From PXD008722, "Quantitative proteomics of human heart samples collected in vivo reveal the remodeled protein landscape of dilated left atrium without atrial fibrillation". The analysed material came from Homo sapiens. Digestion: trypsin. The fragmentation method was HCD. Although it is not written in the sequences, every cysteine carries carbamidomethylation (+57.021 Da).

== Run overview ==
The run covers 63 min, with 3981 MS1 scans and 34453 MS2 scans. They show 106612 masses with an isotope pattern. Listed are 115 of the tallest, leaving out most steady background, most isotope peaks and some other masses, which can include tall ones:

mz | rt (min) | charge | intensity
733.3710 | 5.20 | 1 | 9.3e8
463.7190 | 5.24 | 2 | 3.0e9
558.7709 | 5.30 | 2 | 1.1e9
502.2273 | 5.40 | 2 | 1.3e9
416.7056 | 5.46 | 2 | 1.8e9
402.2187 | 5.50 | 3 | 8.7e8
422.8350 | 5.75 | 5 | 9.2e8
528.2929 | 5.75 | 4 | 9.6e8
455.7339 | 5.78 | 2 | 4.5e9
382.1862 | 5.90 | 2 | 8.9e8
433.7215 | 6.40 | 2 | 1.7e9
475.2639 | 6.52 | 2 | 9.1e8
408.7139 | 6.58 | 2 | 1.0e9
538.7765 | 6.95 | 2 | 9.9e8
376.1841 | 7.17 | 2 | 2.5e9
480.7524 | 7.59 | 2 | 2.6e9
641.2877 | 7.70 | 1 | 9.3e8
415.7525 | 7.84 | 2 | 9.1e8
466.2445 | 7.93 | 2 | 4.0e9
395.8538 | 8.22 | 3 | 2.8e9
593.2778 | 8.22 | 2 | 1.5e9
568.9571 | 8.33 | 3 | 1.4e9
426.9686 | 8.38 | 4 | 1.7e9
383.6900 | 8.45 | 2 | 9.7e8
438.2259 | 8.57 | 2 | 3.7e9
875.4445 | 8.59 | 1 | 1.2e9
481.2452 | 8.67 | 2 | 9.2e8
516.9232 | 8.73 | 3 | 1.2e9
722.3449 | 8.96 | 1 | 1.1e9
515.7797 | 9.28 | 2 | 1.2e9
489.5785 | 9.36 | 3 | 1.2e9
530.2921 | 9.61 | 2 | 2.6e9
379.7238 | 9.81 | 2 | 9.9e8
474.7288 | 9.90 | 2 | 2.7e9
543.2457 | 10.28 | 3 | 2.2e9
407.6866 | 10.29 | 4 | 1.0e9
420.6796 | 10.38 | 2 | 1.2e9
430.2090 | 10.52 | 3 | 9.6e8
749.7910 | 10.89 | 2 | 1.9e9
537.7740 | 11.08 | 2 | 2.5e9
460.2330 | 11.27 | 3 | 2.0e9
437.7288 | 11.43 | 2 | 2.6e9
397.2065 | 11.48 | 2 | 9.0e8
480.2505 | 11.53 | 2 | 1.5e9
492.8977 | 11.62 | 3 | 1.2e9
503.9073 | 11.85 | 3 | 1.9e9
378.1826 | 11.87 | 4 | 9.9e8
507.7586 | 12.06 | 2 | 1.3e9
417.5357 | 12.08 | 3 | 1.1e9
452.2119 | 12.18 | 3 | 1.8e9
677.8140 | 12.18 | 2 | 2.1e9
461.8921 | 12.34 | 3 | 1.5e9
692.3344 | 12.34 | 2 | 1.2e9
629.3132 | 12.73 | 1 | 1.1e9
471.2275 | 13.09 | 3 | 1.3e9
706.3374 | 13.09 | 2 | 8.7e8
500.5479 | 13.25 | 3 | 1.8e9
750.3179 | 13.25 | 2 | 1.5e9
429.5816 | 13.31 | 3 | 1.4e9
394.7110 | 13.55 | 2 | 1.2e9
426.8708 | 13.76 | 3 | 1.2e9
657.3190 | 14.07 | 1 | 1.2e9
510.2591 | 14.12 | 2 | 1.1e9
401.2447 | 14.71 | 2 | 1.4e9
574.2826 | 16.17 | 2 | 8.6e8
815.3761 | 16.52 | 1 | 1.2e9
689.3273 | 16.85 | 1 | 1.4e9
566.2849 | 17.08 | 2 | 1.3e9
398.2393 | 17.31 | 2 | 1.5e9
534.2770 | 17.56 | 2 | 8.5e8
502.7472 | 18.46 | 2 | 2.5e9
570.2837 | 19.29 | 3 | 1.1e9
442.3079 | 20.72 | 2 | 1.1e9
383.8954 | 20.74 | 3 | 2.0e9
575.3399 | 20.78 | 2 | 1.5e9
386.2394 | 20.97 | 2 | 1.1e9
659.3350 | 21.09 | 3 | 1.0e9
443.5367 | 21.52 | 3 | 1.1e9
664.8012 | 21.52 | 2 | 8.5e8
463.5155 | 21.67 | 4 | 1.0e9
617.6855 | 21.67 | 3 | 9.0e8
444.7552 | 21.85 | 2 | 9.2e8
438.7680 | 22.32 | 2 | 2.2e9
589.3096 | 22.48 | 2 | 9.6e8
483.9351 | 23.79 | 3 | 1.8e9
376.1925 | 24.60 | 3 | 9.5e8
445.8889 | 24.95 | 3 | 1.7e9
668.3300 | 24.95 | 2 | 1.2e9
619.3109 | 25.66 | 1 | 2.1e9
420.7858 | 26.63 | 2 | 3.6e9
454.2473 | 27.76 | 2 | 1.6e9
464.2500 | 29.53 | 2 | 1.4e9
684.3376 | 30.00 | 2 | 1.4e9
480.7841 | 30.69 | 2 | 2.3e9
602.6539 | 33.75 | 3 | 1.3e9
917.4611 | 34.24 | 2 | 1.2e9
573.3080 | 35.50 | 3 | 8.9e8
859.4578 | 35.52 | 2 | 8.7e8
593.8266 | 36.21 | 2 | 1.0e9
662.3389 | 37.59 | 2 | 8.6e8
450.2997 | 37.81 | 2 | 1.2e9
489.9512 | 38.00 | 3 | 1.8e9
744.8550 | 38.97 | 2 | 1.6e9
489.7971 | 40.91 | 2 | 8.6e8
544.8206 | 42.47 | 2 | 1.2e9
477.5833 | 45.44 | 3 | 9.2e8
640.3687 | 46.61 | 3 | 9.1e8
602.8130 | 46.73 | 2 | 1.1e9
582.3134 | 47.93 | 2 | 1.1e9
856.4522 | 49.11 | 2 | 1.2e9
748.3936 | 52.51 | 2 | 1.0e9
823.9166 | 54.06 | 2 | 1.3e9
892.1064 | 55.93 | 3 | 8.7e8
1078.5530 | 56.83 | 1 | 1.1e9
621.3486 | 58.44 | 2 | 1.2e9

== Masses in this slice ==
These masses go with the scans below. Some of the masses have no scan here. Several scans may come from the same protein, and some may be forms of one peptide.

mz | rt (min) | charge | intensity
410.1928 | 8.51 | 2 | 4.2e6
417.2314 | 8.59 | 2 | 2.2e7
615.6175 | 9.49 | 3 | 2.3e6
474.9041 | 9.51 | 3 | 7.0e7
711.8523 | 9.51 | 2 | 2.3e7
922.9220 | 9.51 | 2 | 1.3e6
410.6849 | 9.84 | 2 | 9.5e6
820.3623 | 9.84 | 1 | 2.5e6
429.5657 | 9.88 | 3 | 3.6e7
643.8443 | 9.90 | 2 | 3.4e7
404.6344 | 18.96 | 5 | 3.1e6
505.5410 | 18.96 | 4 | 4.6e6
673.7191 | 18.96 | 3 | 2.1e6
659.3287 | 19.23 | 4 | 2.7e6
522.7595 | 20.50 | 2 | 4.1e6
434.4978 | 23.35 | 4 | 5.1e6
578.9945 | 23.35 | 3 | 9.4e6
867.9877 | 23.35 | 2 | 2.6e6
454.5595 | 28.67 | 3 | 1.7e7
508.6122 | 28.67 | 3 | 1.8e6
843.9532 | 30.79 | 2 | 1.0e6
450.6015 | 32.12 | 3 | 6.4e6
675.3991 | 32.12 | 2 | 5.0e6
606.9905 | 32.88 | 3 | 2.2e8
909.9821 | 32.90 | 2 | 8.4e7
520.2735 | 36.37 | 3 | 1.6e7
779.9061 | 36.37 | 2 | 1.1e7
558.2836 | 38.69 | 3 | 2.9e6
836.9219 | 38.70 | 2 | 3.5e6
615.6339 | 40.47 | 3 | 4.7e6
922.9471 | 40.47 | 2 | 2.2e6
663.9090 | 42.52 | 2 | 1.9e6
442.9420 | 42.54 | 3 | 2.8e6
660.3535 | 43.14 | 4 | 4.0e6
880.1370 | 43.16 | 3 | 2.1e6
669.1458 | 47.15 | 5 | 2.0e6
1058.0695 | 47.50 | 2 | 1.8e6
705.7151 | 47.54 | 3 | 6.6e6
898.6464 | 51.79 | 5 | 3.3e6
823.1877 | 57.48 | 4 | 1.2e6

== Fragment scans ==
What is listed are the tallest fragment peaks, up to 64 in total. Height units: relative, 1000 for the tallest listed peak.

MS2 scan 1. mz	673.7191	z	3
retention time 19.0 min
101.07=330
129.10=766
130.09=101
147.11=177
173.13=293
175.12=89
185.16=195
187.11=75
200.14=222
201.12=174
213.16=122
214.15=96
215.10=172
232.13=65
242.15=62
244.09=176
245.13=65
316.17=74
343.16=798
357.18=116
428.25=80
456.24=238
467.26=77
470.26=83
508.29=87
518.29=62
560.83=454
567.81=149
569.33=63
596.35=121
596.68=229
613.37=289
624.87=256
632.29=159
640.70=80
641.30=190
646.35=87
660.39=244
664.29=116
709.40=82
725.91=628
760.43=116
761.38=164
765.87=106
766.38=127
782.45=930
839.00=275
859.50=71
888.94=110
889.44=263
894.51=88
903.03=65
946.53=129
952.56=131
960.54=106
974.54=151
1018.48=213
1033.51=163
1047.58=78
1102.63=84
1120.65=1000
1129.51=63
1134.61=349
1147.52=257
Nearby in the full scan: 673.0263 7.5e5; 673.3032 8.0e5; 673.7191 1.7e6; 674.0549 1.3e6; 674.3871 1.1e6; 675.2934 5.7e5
Leading candidate: VDQIIMAKPAGGPKPPSGKK, very strong
Ions assigned: 1120.65 [y12], 782.45 [y16^2], 343.16 [b3], 129.10 [y1-H2O], 725.91 [y15^2], 560.83 [y12^2], 101.07 [imm Q], 613.37 [y6], 839.00 [y17^2], 624.87 [y13^2], 660.39 [y14^2], 456.24 [b4], 200.14 [internal-AK], 147.11 [y1], 244.09 [internal-DQ], 215.10 [b2], 952.56 [y10], 357.18 [internal-DQI], 960.54 [y19^2], 130.09 [y1-NH3], 214.15 [internal-QI-CO], 894.51 [y18-NH3^2], 508.29 [internal-PAGGPK], 1102.63 [y12-H2O], 470.26 [internal-DQII], 428.25 [a4], 640.70 [y19^3], 467.26 [internal-PPSGK], 187.11 [a2], 316.17 [internal-IMA], 245.13 [internal-IM], 903.03 [y18^2], 569.33 [b5], 242.15 [internal-QI]
Another precursor seems to contribute: SLEEQDQETLR (2+), giving 175.12 [y1], 201.12 [b2], 518.29 [y4], 646.35 [y5], 761.38 [y6], 889.44 [y7], 1018.48 [y8], 1147.52 [y9]

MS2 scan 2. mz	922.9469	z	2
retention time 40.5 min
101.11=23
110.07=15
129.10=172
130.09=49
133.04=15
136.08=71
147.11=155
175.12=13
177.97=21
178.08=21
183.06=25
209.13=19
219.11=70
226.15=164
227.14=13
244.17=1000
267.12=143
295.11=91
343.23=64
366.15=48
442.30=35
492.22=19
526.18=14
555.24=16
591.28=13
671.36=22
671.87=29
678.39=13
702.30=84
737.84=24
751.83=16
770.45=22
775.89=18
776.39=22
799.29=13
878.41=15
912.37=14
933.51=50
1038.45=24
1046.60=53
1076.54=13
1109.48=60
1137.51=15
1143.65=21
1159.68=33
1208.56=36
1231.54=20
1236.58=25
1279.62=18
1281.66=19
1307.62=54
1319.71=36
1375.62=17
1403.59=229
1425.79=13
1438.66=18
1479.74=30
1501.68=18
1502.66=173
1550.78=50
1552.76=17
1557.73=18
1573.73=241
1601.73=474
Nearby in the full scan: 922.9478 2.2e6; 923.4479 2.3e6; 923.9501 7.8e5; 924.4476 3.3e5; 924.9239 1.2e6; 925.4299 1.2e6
Leading candidate: YMACCLLYRGDVVPK, very strong
Ions assigned: 244.17 [y2], 1601.73 [b13], 1573.73 [a13], 1403.59 [b11], 1502.66 [b12], 129.10 [y1-H2O], 226.15 [y2-H2O], 147.11 [y1], 267.12 [a2], 295.11 [b2], 702.30 [b11^2], 136.08 [imm Y], 343.23 [y3], 1046.60 [y9], 933.51 [y8], 1550.78 [y13], 130.09 [y1-NH3], 366.15 [b3], 1319.71 [y11], 442.30 [y4], 1159.68 [y10], 1479.74 [y12], 101.11 [imm K], 776.39 [y13^2 iso1], 770.45 [y7], 1231.54 [b9], 492.22 [internal-YRGD], 775.89 [y13^2], 751.83 [b12^2], 133.04 [imm C(cam)], 912.37 [b7], 526.18 [b4], 799.29 [b6], 227.14 [y2-NH3]

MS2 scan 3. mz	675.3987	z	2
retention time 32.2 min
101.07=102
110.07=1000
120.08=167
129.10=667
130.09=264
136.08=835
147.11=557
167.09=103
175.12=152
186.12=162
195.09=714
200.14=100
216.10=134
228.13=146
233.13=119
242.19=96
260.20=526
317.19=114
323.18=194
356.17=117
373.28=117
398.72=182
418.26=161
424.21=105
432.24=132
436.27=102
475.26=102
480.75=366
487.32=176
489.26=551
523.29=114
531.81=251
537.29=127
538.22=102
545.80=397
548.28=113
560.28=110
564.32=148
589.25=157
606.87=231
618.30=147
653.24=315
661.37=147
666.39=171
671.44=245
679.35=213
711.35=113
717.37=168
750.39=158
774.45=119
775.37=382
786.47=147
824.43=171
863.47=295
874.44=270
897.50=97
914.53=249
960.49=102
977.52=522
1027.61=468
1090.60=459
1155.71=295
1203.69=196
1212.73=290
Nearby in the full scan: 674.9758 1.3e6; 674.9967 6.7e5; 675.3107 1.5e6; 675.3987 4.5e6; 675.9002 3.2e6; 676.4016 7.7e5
Leading candidate: HGKLQDAINILK, very strong
Ions assigned: 110.07 [imm H], 195.09 [b2], 129.10 [y1-H2O], 147.11 [y1], 489.26 [b9^2], 260.20 [y2], 977.52 [b9], 1027.61 [y9], 1090.60 [b10], 545.80 [b10^2], 480.75 [b9-NH3^2], 863.47 [b8], 1155.71 [y10], 1212.73 [y11], 130.09 [y1-NH3], 914.53 [y8], 671.44 [y6], 606.87 [y11^2], 679.35 [b6], 1203.69 [b11], 323.18 [b3], 487.32 [y4], 666.39 [precursor-H2O^2], 186.12 [internal-GK], 418.26 [b4-H2O], 750.39 [b7], 564.32 [b5], 786.47 [y7], 228.13 [internal-IN], 432.24 [b8^2], 537.29 [b10-NH3^2], 373.28 [y3], 167.09 [a2], 101.07 [imm Q], 960.49 [b9-NH3], 436.27 [b4], 200.14 [internal-IN-CO], 897.50 [y8-NH3], 242.19 [y2-H2O]

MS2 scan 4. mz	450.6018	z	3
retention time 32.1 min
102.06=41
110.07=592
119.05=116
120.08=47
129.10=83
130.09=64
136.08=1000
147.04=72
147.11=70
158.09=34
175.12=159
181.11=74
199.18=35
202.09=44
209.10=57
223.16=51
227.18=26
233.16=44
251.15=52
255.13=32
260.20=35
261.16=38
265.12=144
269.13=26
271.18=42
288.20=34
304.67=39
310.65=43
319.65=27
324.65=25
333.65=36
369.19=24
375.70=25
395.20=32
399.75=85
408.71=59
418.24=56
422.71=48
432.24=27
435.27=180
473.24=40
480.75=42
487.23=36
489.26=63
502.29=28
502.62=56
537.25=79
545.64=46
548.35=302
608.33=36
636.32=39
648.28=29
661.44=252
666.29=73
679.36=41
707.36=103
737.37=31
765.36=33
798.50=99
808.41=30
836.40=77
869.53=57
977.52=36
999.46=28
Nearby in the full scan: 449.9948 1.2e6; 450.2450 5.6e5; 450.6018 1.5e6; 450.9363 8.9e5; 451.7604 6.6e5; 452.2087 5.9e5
Same neutral mass as scan 3, in a different charge state and at about the same time. The peaks in common include that scan's b8^2, b9, b9^2, y1 and y2.
Leading candidate: HGKLQDAINILK, very strong
Ions assigned: 110.07 [imm H], 129.10 [y1-H2O], 147.11 [y1], 130.09 [y1-NH3], 489.26 [b9^2], 480.75 [b9-NH3^2], 977.52 [b9], 260.20 [y2], 432.24 [b8^2], 375.70 [b7^2]
Another precursor seems to contribute: YEGGREHVAHLLFLR (4+), giving 175.12 [y1], 288.20 [y2], 435.27 [y3], 548.35 [y4], 661.44 [y5], 798.50 [y6], 869.53 [y7], 999.46 [b9]

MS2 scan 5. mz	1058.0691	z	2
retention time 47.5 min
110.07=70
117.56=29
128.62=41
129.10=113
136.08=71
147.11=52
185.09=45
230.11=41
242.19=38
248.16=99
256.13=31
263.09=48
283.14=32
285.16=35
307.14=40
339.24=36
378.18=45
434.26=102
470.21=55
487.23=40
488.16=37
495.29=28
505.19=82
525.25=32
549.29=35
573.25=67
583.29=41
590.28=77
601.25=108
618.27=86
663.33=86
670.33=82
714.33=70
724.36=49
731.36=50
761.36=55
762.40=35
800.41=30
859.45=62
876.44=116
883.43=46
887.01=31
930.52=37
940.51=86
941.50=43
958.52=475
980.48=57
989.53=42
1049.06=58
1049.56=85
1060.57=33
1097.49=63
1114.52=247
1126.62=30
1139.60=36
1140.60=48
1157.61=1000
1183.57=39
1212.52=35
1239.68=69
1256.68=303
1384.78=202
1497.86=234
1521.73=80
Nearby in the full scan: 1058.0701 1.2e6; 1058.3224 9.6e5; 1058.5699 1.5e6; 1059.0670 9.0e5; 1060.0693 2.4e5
Leading candidate: MMANGILKVPAINVNDSVTK, very strong
Ions assigned: 1157.61 [y11], 958.52 [b9], 1256.68 [y12], 1497.86 [y14], 1384.78 [y13], 876.44 [y8], 129.10 [y1-H2O], 601.25 [b6-NH3], 434.26 [y4], 248.16 [y2], 663.33 [y6], 618.27 [b6], 940.51 [b9-H2O], 1049.56 [precursor-NH3^2], 505.19 [b5], 590.28 [a6], 714.33 [b7-NH3], 1239.68 [b12], 859.45 [b8], 1049.06 [precursor-H2O^2], 147.11 [y1], 731.36 [b7], 263.09 [b2], 1140.60 [y11-NH3], 941.50 [b9-NH3], 989.53 [y9], 242.19 [internal-LK], 488.16 [b5-NH3], 930.52 [a9], 1139.60 [y11-H2O], 549.29 [y5], 285.16 [internal-NGI], 762.40 [y7], 1060.57 [y10], 1126.62 [b11], 495.29 [internal-PAINV]

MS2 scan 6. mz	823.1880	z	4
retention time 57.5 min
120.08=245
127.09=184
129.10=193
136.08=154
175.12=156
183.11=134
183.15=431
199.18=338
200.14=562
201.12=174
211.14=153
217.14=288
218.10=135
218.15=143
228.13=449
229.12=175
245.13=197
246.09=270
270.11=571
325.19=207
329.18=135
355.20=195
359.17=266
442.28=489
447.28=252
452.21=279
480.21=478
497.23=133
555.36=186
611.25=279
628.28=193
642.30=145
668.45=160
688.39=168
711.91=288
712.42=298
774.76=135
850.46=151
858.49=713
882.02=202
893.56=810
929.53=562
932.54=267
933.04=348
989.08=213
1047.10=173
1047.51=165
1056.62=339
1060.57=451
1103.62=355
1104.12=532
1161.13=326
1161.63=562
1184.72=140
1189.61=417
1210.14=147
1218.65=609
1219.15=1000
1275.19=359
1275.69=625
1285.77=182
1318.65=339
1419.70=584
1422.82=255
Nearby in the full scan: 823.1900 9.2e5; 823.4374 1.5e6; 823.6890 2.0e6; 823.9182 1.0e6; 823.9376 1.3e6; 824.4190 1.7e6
Leading candidate: DGPLNMILDDGGDLTNLIHTKYPQLLPGIR, very strong
Ions assigned: 1219.15 [y22^2 iso1], 893.56 [y8], 1275.69 [y23^2 iso1], 1218.65 [y22^2], 270.11 [b3], 1161.63 [y21^2 iso1], 1104.12 [y20^2 iso1], 442.28 [y4], 480.21 [b5-NH3], 1275.19 [y23^2], 1103.62 [y20^2], 933.04 [y16^2 iso1], 1056.62 [y9], 1161.13 [y21^2], 712.42 [y12^2 iso1], 711.91 [y12^2], 611.25 [b6-NH3], 932.54 [y16^2], 359.17 [internal-LNM], 1422.82 [y12], 447.28 [y8^2], 989.08 [y17^2], 325.19 [internal-PLN], 882.02 [y15^2], 628.28 [b6], 555.36 [y5], 1285.77 [y11], 668.45 [y6], 175.12 [y1], 136.08 [imm Y], 850.46 [y23^3], 1210.14 [y22-NH3^2], 1184.72 [y10], 497.23 [b5]
Another precursor seems to contribute: NLTEEMAGLDEIIAK (2+), giving 218.15 [y2], 228.13 [b2], 329.18 [b3], 688.39 [y6], 858.49 [y8], 929.53 [y9], 1060.57 [y10], 1189.61 [y11], 1318.65 [y12], 1419.70 [y13]

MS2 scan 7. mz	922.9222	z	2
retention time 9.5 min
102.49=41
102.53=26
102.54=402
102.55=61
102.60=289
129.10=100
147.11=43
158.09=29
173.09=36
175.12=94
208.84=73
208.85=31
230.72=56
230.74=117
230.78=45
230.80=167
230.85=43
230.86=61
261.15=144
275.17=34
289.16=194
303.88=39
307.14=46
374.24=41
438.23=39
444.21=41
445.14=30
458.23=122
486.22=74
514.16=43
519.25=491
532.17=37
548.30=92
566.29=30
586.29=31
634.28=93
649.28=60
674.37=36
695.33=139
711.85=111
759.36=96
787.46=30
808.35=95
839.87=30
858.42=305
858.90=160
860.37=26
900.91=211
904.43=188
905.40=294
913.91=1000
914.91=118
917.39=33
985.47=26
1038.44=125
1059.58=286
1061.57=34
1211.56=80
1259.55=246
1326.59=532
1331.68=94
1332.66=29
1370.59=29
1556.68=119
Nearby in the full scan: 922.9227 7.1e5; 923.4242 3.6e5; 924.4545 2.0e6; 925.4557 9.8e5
Leading candidate: EATRQPSGTGPEDTEGGR, very strong
Ions assigned: 913.91 [precursor-H2O^2], 1326.59 [b13], 519.25 [y5], 1259.55 [y13], 289.16 [y3], 458.23 [b4], 1556.68 [b15], 175.12 [y1], 634.28 [y6], 1211.56 [b12], 173.09 [a2], 917.39 [y9], 586.29 [b5], 158.09 [y1-NH3], 1370.59 [y14-NH3], 860.37 [y8], 985.47 [b10]

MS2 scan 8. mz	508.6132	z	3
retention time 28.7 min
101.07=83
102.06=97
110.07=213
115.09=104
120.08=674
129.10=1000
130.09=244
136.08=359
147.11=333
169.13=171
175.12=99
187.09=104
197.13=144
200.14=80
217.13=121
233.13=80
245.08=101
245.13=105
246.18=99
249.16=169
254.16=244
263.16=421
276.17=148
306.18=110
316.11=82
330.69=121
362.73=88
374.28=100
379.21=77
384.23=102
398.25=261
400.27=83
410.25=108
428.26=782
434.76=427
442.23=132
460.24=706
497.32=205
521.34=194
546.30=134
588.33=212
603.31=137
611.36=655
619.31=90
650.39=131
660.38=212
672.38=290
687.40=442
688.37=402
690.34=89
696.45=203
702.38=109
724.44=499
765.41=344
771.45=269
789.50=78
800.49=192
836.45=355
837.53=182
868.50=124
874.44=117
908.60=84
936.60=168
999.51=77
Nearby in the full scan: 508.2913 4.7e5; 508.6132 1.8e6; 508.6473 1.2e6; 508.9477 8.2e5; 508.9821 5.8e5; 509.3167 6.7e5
Leading candidate: GRLTPYADEFKVK, very strong
Ions assigned: 129.10 [y1-H2O], 428.26 [b4], 120.08 [imm F], 263.16 [b5^2], 688.37 [b6], 136.08 [imm Y], 836.45 [y7], 765.41 [y6], 147.11 [y1], 130.09 [y1-NH3], 254.16 [b5-H2O^2], 660.38 [a6], 521.34 [y4], 650.39 [y5], 874.44 [b8], 410.25 [b4-H2O], 374.28 [y3], 246.18 [y2], 102.06 [imm E], 400.27 [a4], 316.11 [internal-ADE], 999.51 [y8]
Another precursor seems to contribute: RLQVNLLVKPSEK (3+), giving 398.25 [b3], 460.24 [y4], 497.32 [b4], 588.33 [y5], 611.36 [b5], 687.40 [y6], 724.44 [b6], 800.49 [y7], 837.53 [b7], 936.60 [b8]

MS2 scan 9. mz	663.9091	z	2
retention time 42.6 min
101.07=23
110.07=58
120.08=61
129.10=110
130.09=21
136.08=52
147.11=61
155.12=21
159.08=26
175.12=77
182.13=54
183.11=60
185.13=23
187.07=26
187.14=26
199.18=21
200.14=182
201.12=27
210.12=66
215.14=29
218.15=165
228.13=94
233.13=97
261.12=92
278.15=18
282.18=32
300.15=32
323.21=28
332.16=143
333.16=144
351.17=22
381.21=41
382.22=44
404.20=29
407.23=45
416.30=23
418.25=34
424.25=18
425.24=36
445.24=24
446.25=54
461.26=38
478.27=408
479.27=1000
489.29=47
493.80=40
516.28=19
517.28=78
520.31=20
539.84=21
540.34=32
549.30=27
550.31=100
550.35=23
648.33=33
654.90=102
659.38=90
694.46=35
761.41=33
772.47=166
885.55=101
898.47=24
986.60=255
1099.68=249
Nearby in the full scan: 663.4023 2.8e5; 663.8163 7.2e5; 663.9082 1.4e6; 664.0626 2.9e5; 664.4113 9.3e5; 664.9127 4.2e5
Leading candidate: QVITLLNELKR, very strong
Ions assigned: 986.60 [y8], 1099.68 [y9], 200.14 [a2], 772.47 [y6], 654.90 [precursor-H2O^2], 885.55 [y7], 228.13 [b2], 659.38 [y5], 175.12 [y1], 210.12 [b2-H2O], 493.80 [y8^2], 425.24 [b4-NH3], 323.21 [b3-H2O], 416.30 [y3], 101.07 [a1], 550.35 [y9^2], 424.25 [b4-H2O]

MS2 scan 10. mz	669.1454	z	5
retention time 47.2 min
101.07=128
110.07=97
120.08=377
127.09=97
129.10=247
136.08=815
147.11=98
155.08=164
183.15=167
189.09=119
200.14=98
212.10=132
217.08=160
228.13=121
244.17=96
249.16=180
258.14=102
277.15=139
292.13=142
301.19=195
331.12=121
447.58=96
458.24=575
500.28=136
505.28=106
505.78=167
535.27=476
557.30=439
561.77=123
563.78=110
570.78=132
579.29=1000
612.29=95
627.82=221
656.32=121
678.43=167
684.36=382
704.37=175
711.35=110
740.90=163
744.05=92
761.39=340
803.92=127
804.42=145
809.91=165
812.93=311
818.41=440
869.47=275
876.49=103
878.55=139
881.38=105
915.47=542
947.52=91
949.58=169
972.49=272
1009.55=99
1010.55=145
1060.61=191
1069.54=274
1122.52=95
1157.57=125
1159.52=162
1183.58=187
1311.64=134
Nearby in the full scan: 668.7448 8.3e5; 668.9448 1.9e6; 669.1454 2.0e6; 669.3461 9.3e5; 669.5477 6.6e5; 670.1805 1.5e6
Leading candidate: RKELEQVCNPIISGLYQGAGGPGPGGFGAQGPK picked at isotope +2, very strong
Ions assigned: 579.29 [b9^2], 136.08 [imm Y], 458.24 [y10^2], 915.47 [y10], 535.27 [y12^2], 818.41 [y9], 557.30 [y6], 684.36 [b11^2], 120.08 [imm F], 761.39 [y8], 812.93 [b14^2], 869.47 [b15^2], 1069.54 [y12], 972.49 [y11], 129.10 [y1-H2O], 627.82 [b10^2], 301.19 [y3], 1183.58 [y14], 249.16 [internal-LY-CO], 704.37 [y7], 155.08 [internal-GP], 740.90 [b12^2], 804.42 [b14-H2O^2 iso1], 292.13 [internal-YQ], 277.15 [internal-LY], 500.28 [y5], 1311.64 [y16], 570.78 [b9-NH3^2], 212.10 [internal-NP], 101.07 [imm Q], 803.92 [b14-H2O^2], 1157.57 [b9], 228.13 [internal-QV], 656.32 [y16^2], 563.78 [y13^2], 258.14 [internal-KE], 147.11 [y1], 200.14 [internal-QV-CO], 127.09 [internal-GP-CO], 244.17 [y2]

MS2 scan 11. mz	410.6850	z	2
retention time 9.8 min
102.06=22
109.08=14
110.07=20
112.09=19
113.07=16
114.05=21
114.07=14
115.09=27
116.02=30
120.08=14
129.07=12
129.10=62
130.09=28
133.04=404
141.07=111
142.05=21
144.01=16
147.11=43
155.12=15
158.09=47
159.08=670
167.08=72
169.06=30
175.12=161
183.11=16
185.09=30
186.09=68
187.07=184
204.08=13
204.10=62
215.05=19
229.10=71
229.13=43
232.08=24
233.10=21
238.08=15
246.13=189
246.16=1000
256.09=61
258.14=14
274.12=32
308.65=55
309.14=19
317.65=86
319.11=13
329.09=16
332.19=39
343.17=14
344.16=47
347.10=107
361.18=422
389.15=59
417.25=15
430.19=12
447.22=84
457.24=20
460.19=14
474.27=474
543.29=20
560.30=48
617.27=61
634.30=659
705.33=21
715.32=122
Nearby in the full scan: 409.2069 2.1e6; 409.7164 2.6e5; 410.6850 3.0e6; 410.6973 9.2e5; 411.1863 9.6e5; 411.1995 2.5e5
Leading candidate: DACLN[Deamidated]AR, very strong
Ions assigned: 246.16 [y2], 159.08 [a2], 634.30 [y5], 474.27 [y4], 361.18 [y3], 133.04 [imm C(cam)], 246.13 [internal-CL-CO], 187.07 [b2], 175.12 [y1], 347.10 [b3], 317.65 [y5^2], 617.27 [y5-NH3], 389.15 [internal-CLN[Deamidated]], 158.09 [y1-NH3], 344.16 [y3-NH3], 229.13 [y2-NH3], 274.12 [internal-CL], 169.06 [b2-H2O], 232.08 [internal-AC], 705.33 [y6], 457.24 [y4-NH3], 112.09 [imm R-NH3], 309.14 [y5-NH3^2], 329.09 [b3-H2O], 343.17 [y3-H2O], 460.19 [b4], 319.11 [a3], 204.08 [internal-AC-CO]

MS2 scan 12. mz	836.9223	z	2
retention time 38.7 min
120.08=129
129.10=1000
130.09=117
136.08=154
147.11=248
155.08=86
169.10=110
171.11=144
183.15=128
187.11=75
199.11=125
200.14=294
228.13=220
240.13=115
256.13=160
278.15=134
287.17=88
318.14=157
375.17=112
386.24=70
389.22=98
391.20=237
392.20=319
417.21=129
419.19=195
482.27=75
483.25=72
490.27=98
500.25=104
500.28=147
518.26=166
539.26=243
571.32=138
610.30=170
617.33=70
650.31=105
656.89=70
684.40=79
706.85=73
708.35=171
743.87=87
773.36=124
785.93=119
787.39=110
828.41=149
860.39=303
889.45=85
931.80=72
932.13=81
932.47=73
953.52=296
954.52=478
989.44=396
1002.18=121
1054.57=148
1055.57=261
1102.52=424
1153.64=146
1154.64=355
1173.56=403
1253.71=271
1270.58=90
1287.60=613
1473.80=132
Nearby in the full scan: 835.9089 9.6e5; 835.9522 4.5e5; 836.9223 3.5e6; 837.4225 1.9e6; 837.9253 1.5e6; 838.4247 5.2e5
Leading candidate: VSAKNALESYAFNMK, very strong
Ions assigned: 129.10 [y1-H2O], 1287.60 [y11], 1102.52 [y9], 1173.56 [y10], 989.44 [y8], 392.20 [y3], 860.39 [y7], 200.14 [internal-AK], 147.11 [y1], 539.26 [y4], 708.35 [y12^2], 610.30 [y5], 136.08 [imm Y], 828.41 [precursor-NH3^2], 500.28 [b5], 571.32 [b6], 278.15 [y2], 120.08 [imm F], 773.36 [y6], 130.09 [y1-NH3], 240.13 [b3-H2O], 375.17 [y3-NH3], 787.39 [y14^2], 169.10 [b2-H2O], 1270.58 [y11-NH3], 287.17 [internal-SAK], 743.87 [y13^2], 684.40 [b7], 187.11 [b2], 482.27 [b5-H2O], 483.25 [b5-NH3], 386.24 [b4]
Another precursor seems to contribute: TPGYVVTPHTMNLLK (2+), giving 199.11 [b2], 256.13 [b3], 419.19 [b4], 518.26 [b5], 617.33 [b6], 953.52 [y8], 1054.57 [y9], 1153.64 [y10]

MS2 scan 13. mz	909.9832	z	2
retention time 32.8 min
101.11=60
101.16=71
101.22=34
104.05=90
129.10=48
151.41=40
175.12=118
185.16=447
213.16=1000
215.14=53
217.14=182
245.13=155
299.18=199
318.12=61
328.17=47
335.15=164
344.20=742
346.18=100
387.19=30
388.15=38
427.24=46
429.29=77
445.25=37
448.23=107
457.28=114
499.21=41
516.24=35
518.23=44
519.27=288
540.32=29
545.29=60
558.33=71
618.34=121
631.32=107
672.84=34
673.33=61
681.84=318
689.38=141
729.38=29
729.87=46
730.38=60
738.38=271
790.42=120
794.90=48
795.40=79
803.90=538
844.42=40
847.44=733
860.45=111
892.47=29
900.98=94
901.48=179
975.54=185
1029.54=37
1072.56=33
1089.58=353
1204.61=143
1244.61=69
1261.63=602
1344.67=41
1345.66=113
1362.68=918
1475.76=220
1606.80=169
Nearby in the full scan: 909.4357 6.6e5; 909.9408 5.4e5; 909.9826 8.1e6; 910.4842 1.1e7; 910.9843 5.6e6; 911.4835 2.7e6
Leading candidate: VIMITGDNKGTAVAICR, very strong
Ions assigned: 213.16 [b2], 1362.68 [y13], 344.20 [b3], 847.44 [y8], 1261.63 [y12], 803.90 [y15^2], 185.16 [a2], 1089.58 [y10], 681.84 [y13^2], 519.27 [y4], 738.38 [y14^2], 1475.76 [y14], 975.54 [y9], 217.14 [internal-IM-CO], 901.48 [precursor-NH3^2], 1606.80 [y15], 335.15 [y2], 245.13 [internal-IM], 1204.61 [y11], 689.38 [y6], 618.34 [y5], 790.42 [y7], 175.12 [y1], 457.28 [b4], 1345.66 [y13-NH3], 860.45 [y16^2], 448.23 [y3], 631.32 [y12^2], 346.18 [internal-MIT], 900.98 [precursor-H2O^2], 104.05 [imm M], 795.40 [y15-NH3^2], 429.29 [a4], 558.33 [b5], 1244.61 [y12-NH3], 318.12 [y2-NH3], 673.33 [y13-NH3^2], 545.29 [y10^2], 730.38 [b7], 101.11 [imm K], 215.14 [internal-IT], 794.90 [y15-H2O^2], 328.17 [internal-MIT-H2O], 729.87 [y14-NH3^2], 1344.67 [y13-H2O], 844.42 [b8], 388.15 [internal-TGDN], 1029.54 [b10], 672.84 [y13-H2O^2], 1072.56 [y10-NH3], 387.19 [internal-ITGD], 729.38 [y14-H2O^2], 540.32 [b5-H2O]

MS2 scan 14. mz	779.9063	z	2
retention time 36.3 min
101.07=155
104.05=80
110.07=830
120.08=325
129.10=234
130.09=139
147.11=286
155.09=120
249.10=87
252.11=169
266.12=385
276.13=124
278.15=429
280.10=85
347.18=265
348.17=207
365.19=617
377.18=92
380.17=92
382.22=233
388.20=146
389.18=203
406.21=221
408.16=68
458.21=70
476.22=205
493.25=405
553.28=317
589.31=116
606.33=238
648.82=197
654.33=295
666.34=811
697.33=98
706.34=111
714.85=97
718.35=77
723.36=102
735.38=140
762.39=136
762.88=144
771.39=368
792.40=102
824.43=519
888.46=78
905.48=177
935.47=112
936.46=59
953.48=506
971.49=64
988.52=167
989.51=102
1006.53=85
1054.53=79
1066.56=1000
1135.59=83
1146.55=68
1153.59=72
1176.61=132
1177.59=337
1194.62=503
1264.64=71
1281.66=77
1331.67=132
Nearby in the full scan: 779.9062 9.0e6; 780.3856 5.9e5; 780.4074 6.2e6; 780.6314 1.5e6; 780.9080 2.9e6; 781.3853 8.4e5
Leading candidate: LNHQLEGLTFQMK, very strong
Ions assigned: 1066.56 [y9], 110.07 [imm H], 666.34 [y11^2], 365.19 [b3], 824.43 [y7], 953.48 [y8], 1194.62 [y10], 278.15 [y2], 493.25 [b4], 266.12 [internal-HQ], 771.39 [precursor-NH3^2], 1177.59 [y10-NH3], 120.08 [imm F], 553.28 [y4], 654.33 [y5], 147.11 [y1], 347.18 [b3-H2O], 606.33 [b5], 129.10 [y1-H2O], 406.21 [y3], 348.17 [b3-NH3], 476.22 [b4-NH3], 389.18 [y3-NH3], 905.48 [b8], 252.11 [internal-NH], 988.52 [b9-H2O], 101.07 [imm Q], 388.20 [y3-H2O], 735.38 [b6], 130.09 [y1-NH3], 1176.61 [y10-H2O], 1331.67 [y11], 276.13 [internal-FQ], 589.31 [b5-NH3], 935.47 [y8-H2O], 723.36 [y12^2], 989.51 [b9-NH3], 792.40 [b7], 714.85 [y12-NH3^2], 380.17 [internal-NHQ], 377.18 [internal-TFQ], 1006.53 [b9], 1135.59 [b10-H2O], 104.05 [imm M], 888.46 [b8-NH3], 718.35 [b6-NH3], 1281.66 [b11], 1153.59 [b10], 1264.64 [b11-NH3]

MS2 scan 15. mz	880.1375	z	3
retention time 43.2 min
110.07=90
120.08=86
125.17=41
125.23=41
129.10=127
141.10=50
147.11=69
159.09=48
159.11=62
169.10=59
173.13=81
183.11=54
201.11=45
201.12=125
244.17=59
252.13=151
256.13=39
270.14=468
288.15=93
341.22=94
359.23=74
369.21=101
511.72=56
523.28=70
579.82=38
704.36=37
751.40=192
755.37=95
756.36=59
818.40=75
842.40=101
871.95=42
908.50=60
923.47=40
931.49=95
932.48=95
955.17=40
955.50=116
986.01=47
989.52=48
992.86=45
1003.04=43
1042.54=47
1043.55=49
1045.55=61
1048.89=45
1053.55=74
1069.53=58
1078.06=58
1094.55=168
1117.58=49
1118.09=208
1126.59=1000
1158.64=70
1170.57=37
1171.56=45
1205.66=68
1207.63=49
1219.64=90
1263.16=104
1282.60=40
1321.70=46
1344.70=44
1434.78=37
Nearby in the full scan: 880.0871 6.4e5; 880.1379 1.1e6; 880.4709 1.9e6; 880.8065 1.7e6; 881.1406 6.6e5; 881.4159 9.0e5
Leading candidate: ISSVPAINNRLEHLYLNNNSIEK, very strong
Ions assigned: 1126.59 [y19^2], 270.14 [b3-H2O], 1118.09 [y19-NH3^2], 1094.55 [y9], 129.10 [y1-H2O], 201.12 [b2], 1263.16 [y22^2], 369.21 [b4-H2O], 931.49 [y8], 288.15 [b3], 110.07 [imm H], 1219.64 [y21^2], 173.13 [a2], 818.40 [y7], 147.11 [y1], 169.10 [internal-PA], 1078.06 [y18^2], 183.11 [b2-H2O], 141.10 [internal-PA-CO], 1117.58 [y19-H2O^2], 1207.63 [y10], 1042.54 [y17^2], 986.01 [y16^2], 1344.70 [y11], 704.36 [y6]

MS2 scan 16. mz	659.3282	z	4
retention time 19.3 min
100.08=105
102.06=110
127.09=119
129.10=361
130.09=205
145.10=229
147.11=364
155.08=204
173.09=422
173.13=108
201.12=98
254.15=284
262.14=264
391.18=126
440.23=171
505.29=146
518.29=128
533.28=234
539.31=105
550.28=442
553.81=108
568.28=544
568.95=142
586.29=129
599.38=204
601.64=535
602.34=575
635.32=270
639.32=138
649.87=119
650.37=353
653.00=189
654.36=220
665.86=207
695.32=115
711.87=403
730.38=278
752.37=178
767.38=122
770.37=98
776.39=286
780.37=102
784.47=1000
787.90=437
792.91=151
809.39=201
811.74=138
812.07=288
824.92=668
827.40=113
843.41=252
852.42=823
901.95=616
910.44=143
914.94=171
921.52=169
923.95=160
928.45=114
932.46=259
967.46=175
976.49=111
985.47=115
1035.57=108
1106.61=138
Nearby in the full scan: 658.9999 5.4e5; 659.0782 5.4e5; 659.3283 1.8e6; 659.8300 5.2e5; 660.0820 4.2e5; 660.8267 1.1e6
Leading candidate: EATRQPSGTGPEDTEGGRHAPELLK picked at isotope +1, very strong
Ions assigned: 824.92 [y15^2], 568.28 [b5-H2O], 550.28 [y15^3], 173.09 [a2], 711.87 [y13^2], 147.11 [y1], 129.10 [y1-H2O], 812.07 [y23^3 iso1], 776.39 [y14^2], 932.46 [y18^2], 654.36 [y12^2], 130.09 [y1-NH3], 599.38 [y5], 809.39 [b8-H2O], 752.37 [b7-H2O], 967.46 [b10-H2O], 440.23 [b4-H2O], 923.95 [y18-NH3^2], 910.44 [b9-H2O], 811.74 [y23^3], 586.29 [b5], 767.38 [y14-H2O^2], 985.47 [b10], 928.45 [b9], 827.40 [b8], 102.06 [a1], 539.31 [y10^2], 770.37 [b7]

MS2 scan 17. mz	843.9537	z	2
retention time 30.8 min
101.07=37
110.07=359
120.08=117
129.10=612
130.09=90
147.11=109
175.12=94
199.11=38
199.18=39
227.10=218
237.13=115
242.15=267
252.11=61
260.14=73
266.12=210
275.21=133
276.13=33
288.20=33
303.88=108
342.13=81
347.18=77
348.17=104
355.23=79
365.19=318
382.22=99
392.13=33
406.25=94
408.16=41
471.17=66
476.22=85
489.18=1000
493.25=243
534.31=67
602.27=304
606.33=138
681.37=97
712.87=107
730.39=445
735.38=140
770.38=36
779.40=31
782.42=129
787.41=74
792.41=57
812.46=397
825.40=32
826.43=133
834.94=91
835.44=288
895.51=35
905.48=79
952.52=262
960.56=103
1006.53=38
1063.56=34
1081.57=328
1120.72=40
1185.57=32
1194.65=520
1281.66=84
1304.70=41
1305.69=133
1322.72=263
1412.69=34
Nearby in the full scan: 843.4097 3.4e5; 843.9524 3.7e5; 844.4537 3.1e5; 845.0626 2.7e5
Relative to scan 14, the neutral mass is about 128.09 Da heavier. Recurring here: that scan's b3, b4, b5, b6, b8, b9, b11 and y1. Shifted by that mass: that scan's y2 to 406.25 (y3 here), y3 to 534.31 (y4 here), y4 to 681.37 (y5 here), y5 to 782.42 (y6 here), y7 to 952.52 (y8 here).
Leading candidate: LNHQLEGLTFQMKK, very strong
Ions assigned: 129.10 [y1-H2O], 1194.65 [y10], 730.39 [y12^2], 110.07 [imm H], 1081.57 [y9], 365.19 [b3], 835.44 [precursor-NH3^2], 242.15 [internal-QL], 1322.72 [y11], 952.52 [y8], 493.25 [b4], 266.12 [internal-HQ], 735.38 [b6], 606.33 [b5], 1305.69 [y11-NH3], 275.21 [y2], 782.42 [y6], 120.08 [imm F], 147.11 [y1], 348.17 [b3-NH3], 681.37 [y5], 406.25 [y3], 834.94 [precursor-H2O^2], 130.09 [y1-NH3], 476.22 [b4-NH3], 1281.66 [b11], 905.48 [b8], 347.18 [b3-H2O], 787.41 [y13^2], 260.14 [internal-MK], 534.31 [y4], 252.11 [internal-NH], 1304.70 [y11-H2O], 1006.53 [b9], 101.07 [imm Q], 895.51 [y7], 1063.56 [y9-H2O], 1412.69 [b12], 276.13 [internal-FQ]

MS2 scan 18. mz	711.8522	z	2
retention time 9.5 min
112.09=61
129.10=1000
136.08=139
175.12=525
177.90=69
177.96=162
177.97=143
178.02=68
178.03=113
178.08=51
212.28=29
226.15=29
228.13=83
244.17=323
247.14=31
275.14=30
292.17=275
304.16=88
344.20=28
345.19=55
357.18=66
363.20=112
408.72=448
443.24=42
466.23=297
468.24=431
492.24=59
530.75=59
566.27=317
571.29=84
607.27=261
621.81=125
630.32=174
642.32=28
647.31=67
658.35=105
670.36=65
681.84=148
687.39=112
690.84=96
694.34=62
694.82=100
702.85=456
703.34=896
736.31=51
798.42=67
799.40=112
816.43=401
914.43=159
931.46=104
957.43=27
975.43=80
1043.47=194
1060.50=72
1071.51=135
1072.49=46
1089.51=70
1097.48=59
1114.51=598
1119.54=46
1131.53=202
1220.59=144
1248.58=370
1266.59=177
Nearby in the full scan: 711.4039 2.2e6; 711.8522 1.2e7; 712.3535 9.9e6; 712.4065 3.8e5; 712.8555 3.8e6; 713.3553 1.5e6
Leading candidate: YKAEDEVQRER, very strong
Ions assigned: 703.34 [precursor-NH3^2], 1114.51 [y9-NH3], 175.12 [y1], 702.85 [precursor-H2O^2], 408.72 [y6^2], 816.43 [y6], 1248.58 [b10], 566.27 [y9^2], 466.23 [y7^2], 292.17 [b2], 607.27 [b5], 1131.53 [y9], 1043.47 [y8-NH3], 630.32 [y10^2], 914.43 [y7-NH3], 1220.59 [a10], 136.08 [imm Y], 621.81 [y10-NH3^2], 799.40 [y6-NH3], 687.39 [y5], 363.20 [b3], 931.46 [y7], 304.16 [y2], 571.29 [y4-NH3], 228.13 [internal-VQ], 1060.50 [y8], 798.42 [y6-H2O], 357.18 [internal-EVQ], 670.36 [y5-NH3], 112.09 [imm R-NH3], 530.75 [y8^2], 492.24 [b4], 345.19 [b3-H2O], 736.31 [b6], 1119.54 [b9], 443.24 [y3-NH3], 275.14 [b2-NH3], 344.20 [y5^2]

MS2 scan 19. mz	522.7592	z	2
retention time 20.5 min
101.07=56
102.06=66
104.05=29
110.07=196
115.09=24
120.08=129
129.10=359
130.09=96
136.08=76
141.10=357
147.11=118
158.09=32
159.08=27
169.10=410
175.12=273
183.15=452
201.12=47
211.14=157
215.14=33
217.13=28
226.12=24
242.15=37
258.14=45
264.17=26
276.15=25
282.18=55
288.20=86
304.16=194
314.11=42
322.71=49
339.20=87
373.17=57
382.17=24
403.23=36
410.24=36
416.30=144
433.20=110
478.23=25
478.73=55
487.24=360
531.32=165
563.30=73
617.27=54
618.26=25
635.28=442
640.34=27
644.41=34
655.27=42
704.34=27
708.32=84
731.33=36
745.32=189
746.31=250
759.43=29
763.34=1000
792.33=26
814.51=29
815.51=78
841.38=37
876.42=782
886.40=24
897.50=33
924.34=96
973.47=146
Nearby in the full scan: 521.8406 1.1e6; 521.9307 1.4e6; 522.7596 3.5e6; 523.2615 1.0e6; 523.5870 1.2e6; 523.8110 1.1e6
Leading candidate: APIQW[Oxidation]EER, strong
Ions assigned: 763.34 [y5], 876.42 [y6], 183.15 [internal-PI-CO], 635.28 [y4], 169.10 [b2], 487.24 [y7^2], 141.10 [a2], 175.12 [y1], 746.31 [y5-NH3], 304.16 [y2], 745.32 [y5-H2O], 211.14 [internal-PI], 973.47 [y7], 433.20 [y3], 339.20 [internal-PIQ], 102.06 [imm E], 373.17 [y5-H2O^2], 101.07 [imm Q], 282.18 [b3], 478.73 [y7-NH3^2], 617.27 [y4-H2O], 242.15 [internal-IQ], 410.24 [b4], 158.09 [y1-NH3], 264.17 [b3-H2O], 478.23 [y7-H2O^2], 618.26 [y4-NH3], 382.17 [y5^2]

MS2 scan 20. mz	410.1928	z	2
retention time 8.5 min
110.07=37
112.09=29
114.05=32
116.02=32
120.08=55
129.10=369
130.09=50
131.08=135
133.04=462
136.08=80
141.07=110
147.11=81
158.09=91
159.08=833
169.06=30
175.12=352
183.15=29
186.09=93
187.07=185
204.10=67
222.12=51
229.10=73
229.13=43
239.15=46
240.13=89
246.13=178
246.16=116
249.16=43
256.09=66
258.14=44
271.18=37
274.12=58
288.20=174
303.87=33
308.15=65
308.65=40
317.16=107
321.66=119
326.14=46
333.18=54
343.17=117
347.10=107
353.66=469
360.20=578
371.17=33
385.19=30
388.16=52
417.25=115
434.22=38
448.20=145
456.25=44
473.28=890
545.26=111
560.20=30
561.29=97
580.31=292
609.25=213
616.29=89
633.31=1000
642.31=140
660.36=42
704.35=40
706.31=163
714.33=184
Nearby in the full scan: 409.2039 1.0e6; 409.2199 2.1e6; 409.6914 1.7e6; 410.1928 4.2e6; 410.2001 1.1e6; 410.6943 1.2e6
Compared with scan 11, the neutral mass is about 0.98 Da lighter. Shared peaks include that scan's b2, b3, y1 and y2. Shifted by that mass, divided by the ion's charge: that scan's y3 to 360.20, y4 to 473.28, y5 to 633.31, y5^2 to 317.16, y6 to 704.35.
Leading candidate: DACLNAR, very strong
Ions assigned: 633.31 [y5], 473.28 [y4], 159.08 [a2], 360.20 [y3], 133.04 [imm C(cam)], 175.12 [y1], 187.07 [b2], 246.13 [internal-CL-CO], 343.17 [y3-NH3], 246.16 [y2], 347.10 [b3], 317.16 [y5^2], 186.09 [internal-NA], 158.09 [y1-NH3], 616.29 [y5-NH3], 274.12 [internal-CL], 388.16 [internal-CLN], 456.25 [y4-NH3], 229.13 [y2-NH3], 704.35 [y6], 308.65 [y5-NH3^2], 169.06 [b2-H2O], 112.09 [imm R-NH3]

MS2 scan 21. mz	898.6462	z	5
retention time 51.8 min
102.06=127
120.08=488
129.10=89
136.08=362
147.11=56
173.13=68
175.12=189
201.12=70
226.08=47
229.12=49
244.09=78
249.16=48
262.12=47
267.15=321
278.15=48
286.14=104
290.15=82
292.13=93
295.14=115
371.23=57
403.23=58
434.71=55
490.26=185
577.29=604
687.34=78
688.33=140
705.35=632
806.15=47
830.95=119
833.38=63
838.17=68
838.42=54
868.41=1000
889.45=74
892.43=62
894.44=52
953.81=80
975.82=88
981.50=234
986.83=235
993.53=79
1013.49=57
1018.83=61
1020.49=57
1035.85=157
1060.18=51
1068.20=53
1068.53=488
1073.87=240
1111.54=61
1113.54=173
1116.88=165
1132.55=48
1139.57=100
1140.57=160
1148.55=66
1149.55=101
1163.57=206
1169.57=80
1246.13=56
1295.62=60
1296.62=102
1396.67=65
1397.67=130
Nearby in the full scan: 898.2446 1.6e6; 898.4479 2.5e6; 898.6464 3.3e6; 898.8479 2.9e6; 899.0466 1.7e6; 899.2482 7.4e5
Leading candidate: FFSELEFGRPPPKKPLDYVQDHSSGVFNEASLYQSSIDR picked at isotope +2, very strong
Ions assigned: 868.41 [y7], 705.35 [y6], 577.29 [y5], 1068.53 [y9], 120.08 [imm F], 136.08 [imm Y], 267.15 [a2], 1073.87 [b28^3], 986.83 [b26^3], 981.50 [y8], 175.12 [y1], 490.26 [y4], 1113.54 [b9], 1116.88 [b29^3], 1140.57 [b30^3], 1035.85 [b27^3], 688.33 [y6-NH3], 102.06 [imm E], 830.95 [b14^2], 295.14 [b2], 1139.57 [y10], 292.13 [internal-YQ], 290.15 [y2], 1169.57 [b31^3], 953.81 [b25^3], 993.53 [b17^2], 687.34 [y6-H2O], 244.09 [internal-QD], 201.12 [internal-SL], 173.13 [internal-SL-CO], 403.23 [y3], 1246.13 [b21^2], 434.71 [y7^2], 229.12 [internal-LD], 262.12 [internal-FN]

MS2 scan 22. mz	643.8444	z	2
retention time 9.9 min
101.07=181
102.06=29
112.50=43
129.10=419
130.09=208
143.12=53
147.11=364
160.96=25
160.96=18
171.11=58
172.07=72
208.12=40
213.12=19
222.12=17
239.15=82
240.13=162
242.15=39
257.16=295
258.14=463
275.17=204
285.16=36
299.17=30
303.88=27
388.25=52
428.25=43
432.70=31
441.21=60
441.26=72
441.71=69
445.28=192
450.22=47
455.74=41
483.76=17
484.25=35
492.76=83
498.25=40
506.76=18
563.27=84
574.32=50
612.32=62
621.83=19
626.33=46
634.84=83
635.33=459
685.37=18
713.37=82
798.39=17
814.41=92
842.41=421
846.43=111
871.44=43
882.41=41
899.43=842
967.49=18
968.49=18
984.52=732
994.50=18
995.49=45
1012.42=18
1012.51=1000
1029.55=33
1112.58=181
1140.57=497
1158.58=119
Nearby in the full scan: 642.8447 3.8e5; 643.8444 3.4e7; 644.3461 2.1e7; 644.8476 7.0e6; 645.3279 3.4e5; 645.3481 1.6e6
Leading candidate: GNLRGNTEGLQK, very strong
Ions assigned: 1012.51 [b10], 899.43 [b9], 984.52 [y9-H2O], 1140.57 [b11], 258.14 [y2-NH3], 635.33 [precursor-NH3^2], 842.41 [b8], 129.10 [y1-H2O], 147.11 [y1], 257.16 [a3], 130.09 [y1-NH3], 275.17 [y2], 445.28 [y4], 101.07 [imm Q], 1112.58 [a11], 846.43 [y8], 814.41 [a8], 634.84 [precursor-H2O^2], 492.76 [y9-H2O^2], 713.37 [b7], 441.26 [b4], 172.07 [b2], 441.71 [b9-NH3^2], 612.32 [b6], 441.21 [b9-H2O^2], 171.11 [internal-GL], 143.12 [internal-GL-CO], 388.25 [y3], 574.32 [y5], 450.22 [b9^2], 995.49 [b10-NH3], 428.25 [y4-NH3], 871.44 [a9], 882.41 [b9-NH3], 498.25 [b10-NH3^2], 242.15 [internal-LQ], 285.16 [b3], 299.17 [internal-GLQ], 102.06 [imm E], 685.37 [a7], 506.76 [b10^2], 994.50 [b10-H2O]

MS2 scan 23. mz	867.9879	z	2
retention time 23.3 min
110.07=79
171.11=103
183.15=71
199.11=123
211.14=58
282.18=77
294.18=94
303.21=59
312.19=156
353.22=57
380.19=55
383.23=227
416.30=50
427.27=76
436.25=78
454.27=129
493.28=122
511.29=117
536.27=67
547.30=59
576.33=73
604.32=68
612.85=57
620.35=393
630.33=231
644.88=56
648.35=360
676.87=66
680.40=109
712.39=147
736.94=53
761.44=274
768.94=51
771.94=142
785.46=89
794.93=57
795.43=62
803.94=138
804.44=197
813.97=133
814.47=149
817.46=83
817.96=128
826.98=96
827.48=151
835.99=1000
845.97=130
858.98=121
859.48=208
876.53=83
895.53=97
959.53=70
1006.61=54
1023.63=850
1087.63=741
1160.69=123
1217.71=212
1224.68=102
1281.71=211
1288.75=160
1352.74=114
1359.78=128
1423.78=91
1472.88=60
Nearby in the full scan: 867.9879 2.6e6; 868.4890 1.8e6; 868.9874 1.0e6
Leading candidate: TPIAAGHPSM[Oxidation]NLLLRK, very strong
Ions assigned: 835.99 [precursor-CH4SO^2], 1023.63 [y9-CH4SO], 1087.63 [y9], 620.35 [a7], 648.35 [b7], 630.33 [b7-H2O], 383.23 [b4], 1217.71 [y11-CH4SO], 1281.71 [y11], 859.48 [precursor-NH3^2], 1288.75 [y12-CH4SO], 312.19 [b3], 712.39 [y13^2], 454.27 [b5], 817.96 [y15^2 iso1], 1359.78 [y13-CH4SO], 1160.69 [y10-CH4SO], 199.11 [b2], 493.28 [b6-H2O], 858.98 [precursor-H2O^2], 511.29 [b6], 1352.74 [y12], 680.40 [y13-CH4SO^2], 171.11 [a2], 1224.68 [y10], 294.18 [b3-H2O], 1423.78 [y13], 785.46 [y15-CH4SO^2], 817.46 [y15^2], 110.07 [imm H], 436.25 [b5-H2O], 282.18 [internal-PIA], 183.15 [internal-PI-CO], 676.87 [y12^2], 795.43 [b15^2 iso1], 1472.88 [y14-CH4SO], 547.30 [internal-PIAAGH], 303.21 [y2], 211.14 [internal-PI], 353.22 [internal-PIAA], 794.93 [b15^2], 612.85 [y10^2], 644.88 [y12-CH4SO^2], 736.94 [y14-CH4SO^2], 768.94 [y14^2], 416.30 [y3]

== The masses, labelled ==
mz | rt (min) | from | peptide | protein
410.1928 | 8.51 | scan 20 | DACLNAR | ATP2A2
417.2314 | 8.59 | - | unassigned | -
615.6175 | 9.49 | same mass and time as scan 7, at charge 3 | EATRQPSGTGPEDTEGGR | MAPT
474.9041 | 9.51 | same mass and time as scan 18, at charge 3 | YKAEDEVQRER | HSPA1A
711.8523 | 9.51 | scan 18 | YKAEDEVQRER | HSPA1A
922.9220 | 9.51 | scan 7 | EATRQPSGTGPEDTEGGR | MAPT
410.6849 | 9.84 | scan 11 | DACLN[Deamidated]AR | ATP2A2
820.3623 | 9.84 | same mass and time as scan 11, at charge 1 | DACLN[Deamidated]AR | ATP2A2
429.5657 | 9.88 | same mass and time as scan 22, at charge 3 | GNLRGNTEGLQK | APOA4
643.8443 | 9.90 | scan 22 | GNLRGNTEGLQK | APOA4
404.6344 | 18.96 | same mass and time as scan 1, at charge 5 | VDQIIMAKPAGGPKPPSGKK | CCT8
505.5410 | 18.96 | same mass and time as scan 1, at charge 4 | VDQIIMAKPAGGPKPPSGKK | CCT8
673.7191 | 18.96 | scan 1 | VDQIIMAKPAGGPKPPSGKK | CCT8
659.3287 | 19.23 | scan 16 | EATRQPSGTGPEDTEGGRHAPELLK picked at isotope +1 | MAPT
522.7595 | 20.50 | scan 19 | APIQW[Oxidation]EER | IDH3A
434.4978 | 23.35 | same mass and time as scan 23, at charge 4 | TPIAAGHPSM[Oxidation]NLLLRK | IDH3A
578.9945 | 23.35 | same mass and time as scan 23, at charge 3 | TPIAAGHPSM[Oxidation]NLLLRK | IDH3A
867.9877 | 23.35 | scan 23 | TPIAAGHPSM[Oxidation]NLLLRK | IDH3A
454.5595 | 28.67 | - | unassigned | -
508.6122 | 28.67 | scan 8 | GRLTPYADEFKVK | APOA4
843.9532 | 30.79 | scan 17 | LNHQLEGLTFQMKK | APOA4
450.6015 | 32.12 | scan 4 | HGKLQDAINILK | LRPPRC
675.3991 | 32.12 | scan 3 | HGKLQDAINILK | LRPPRC
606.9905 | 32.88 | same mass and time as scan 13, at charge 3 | VIMITGDNKGTAVAICR | ATP2A2
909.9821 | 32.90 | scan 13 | VIMITGDNKGTAVAICR | ATP2A2
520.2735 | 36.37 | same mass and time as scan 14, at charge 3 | LNHQLEGLTFQMK | APOA4
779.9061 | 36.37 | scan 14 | LNHQLEGLTFQMK | APOA4
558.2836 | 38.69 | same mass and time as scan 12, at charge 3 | VSAKNALESYAFNMK | HSPA1A
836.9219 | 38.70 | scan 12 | VSAKNALESYAFNMK | HSPA1A
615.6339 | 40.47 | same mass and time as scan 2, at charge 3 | YMACCLLYRGDVVPK | TUBA1A (or a close relative)
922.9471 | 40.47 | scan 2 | YMACCLLYRGDVVPK | TUBA1A (or a close relative)
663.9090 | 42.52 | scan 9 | QVITLLNELKR | ACAA1
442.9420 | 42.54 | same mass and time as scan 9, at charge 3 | QVITLLNELKR | ACAA1
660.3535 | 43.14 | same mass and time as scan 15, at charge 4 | ISSVPAINNRLEHLYLNNNSIEK | PRELP
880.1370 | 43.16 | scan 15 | ISSVPAINNRLEHLYLNNNSIEK | PRELP
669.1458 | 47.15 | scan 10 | RKELEQVCNPIISGLYQGAGGPGPGGFGAQGPK picked at isotope +2 | HSPA1A
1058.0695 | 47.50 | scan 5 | MMANGILKVPAINVNDSVTK | AHCY
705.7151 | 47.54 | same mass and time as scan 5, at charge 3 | MMANGILKVPAINVNDSVTK | AHCY
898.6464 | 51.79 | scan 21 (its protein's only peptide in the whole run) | FFSELEFGRPPPKKPLDYVQDHSSGVFNEASLYQSSIDR picked at isotope +2 | SORBS2 (rests on one peptide)
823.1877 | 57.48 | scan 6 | DGPLNMILDDGGDLTNLIHTKYPQLLPGIR | AHCY

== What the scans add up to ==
- Scans 5 and 6: 2 peptides of Adenosylhomocysteinase (AHCY, P23526). These scans cover residues 122-151 and 167-186 of its 432 residues.
- Scans 7 and 16: 2 peptides of Microtubule-associated protein tau (MAPT, P10636). These scans cover residues 165-189 of its 758 residues.
- Scans 8, 14, 17 and 22: 4 peptides of Apolipoprotein A-IV (APOA4, P06727). These scans cover residues 199-211, 234-247 and 276-287 of its 396 residues.
- Scans 10, 12 and 18: 3 peptides of Heat shock 70 kDa protein 1A (HSPA1A, P0DMV8). These scans cover residues 525-550 and 596-628 of its 641 residues.
- Scans 11, 13 and 20: 2 peptides of Sarcoplasmic/endoplasmic reticulum calcium ATPase 2 (ATP2A2, P16615). These scans cover residues 620-636 and 667-673 of its 1042 residues.
- Scans 19 and 23: 2 peptides of Isocitrate dehydrogenase [NAD] subunit alpha, mitochondrial (IDH3A, P50213). These scans cover residues 59-66 and 101-116 of its 366 residues.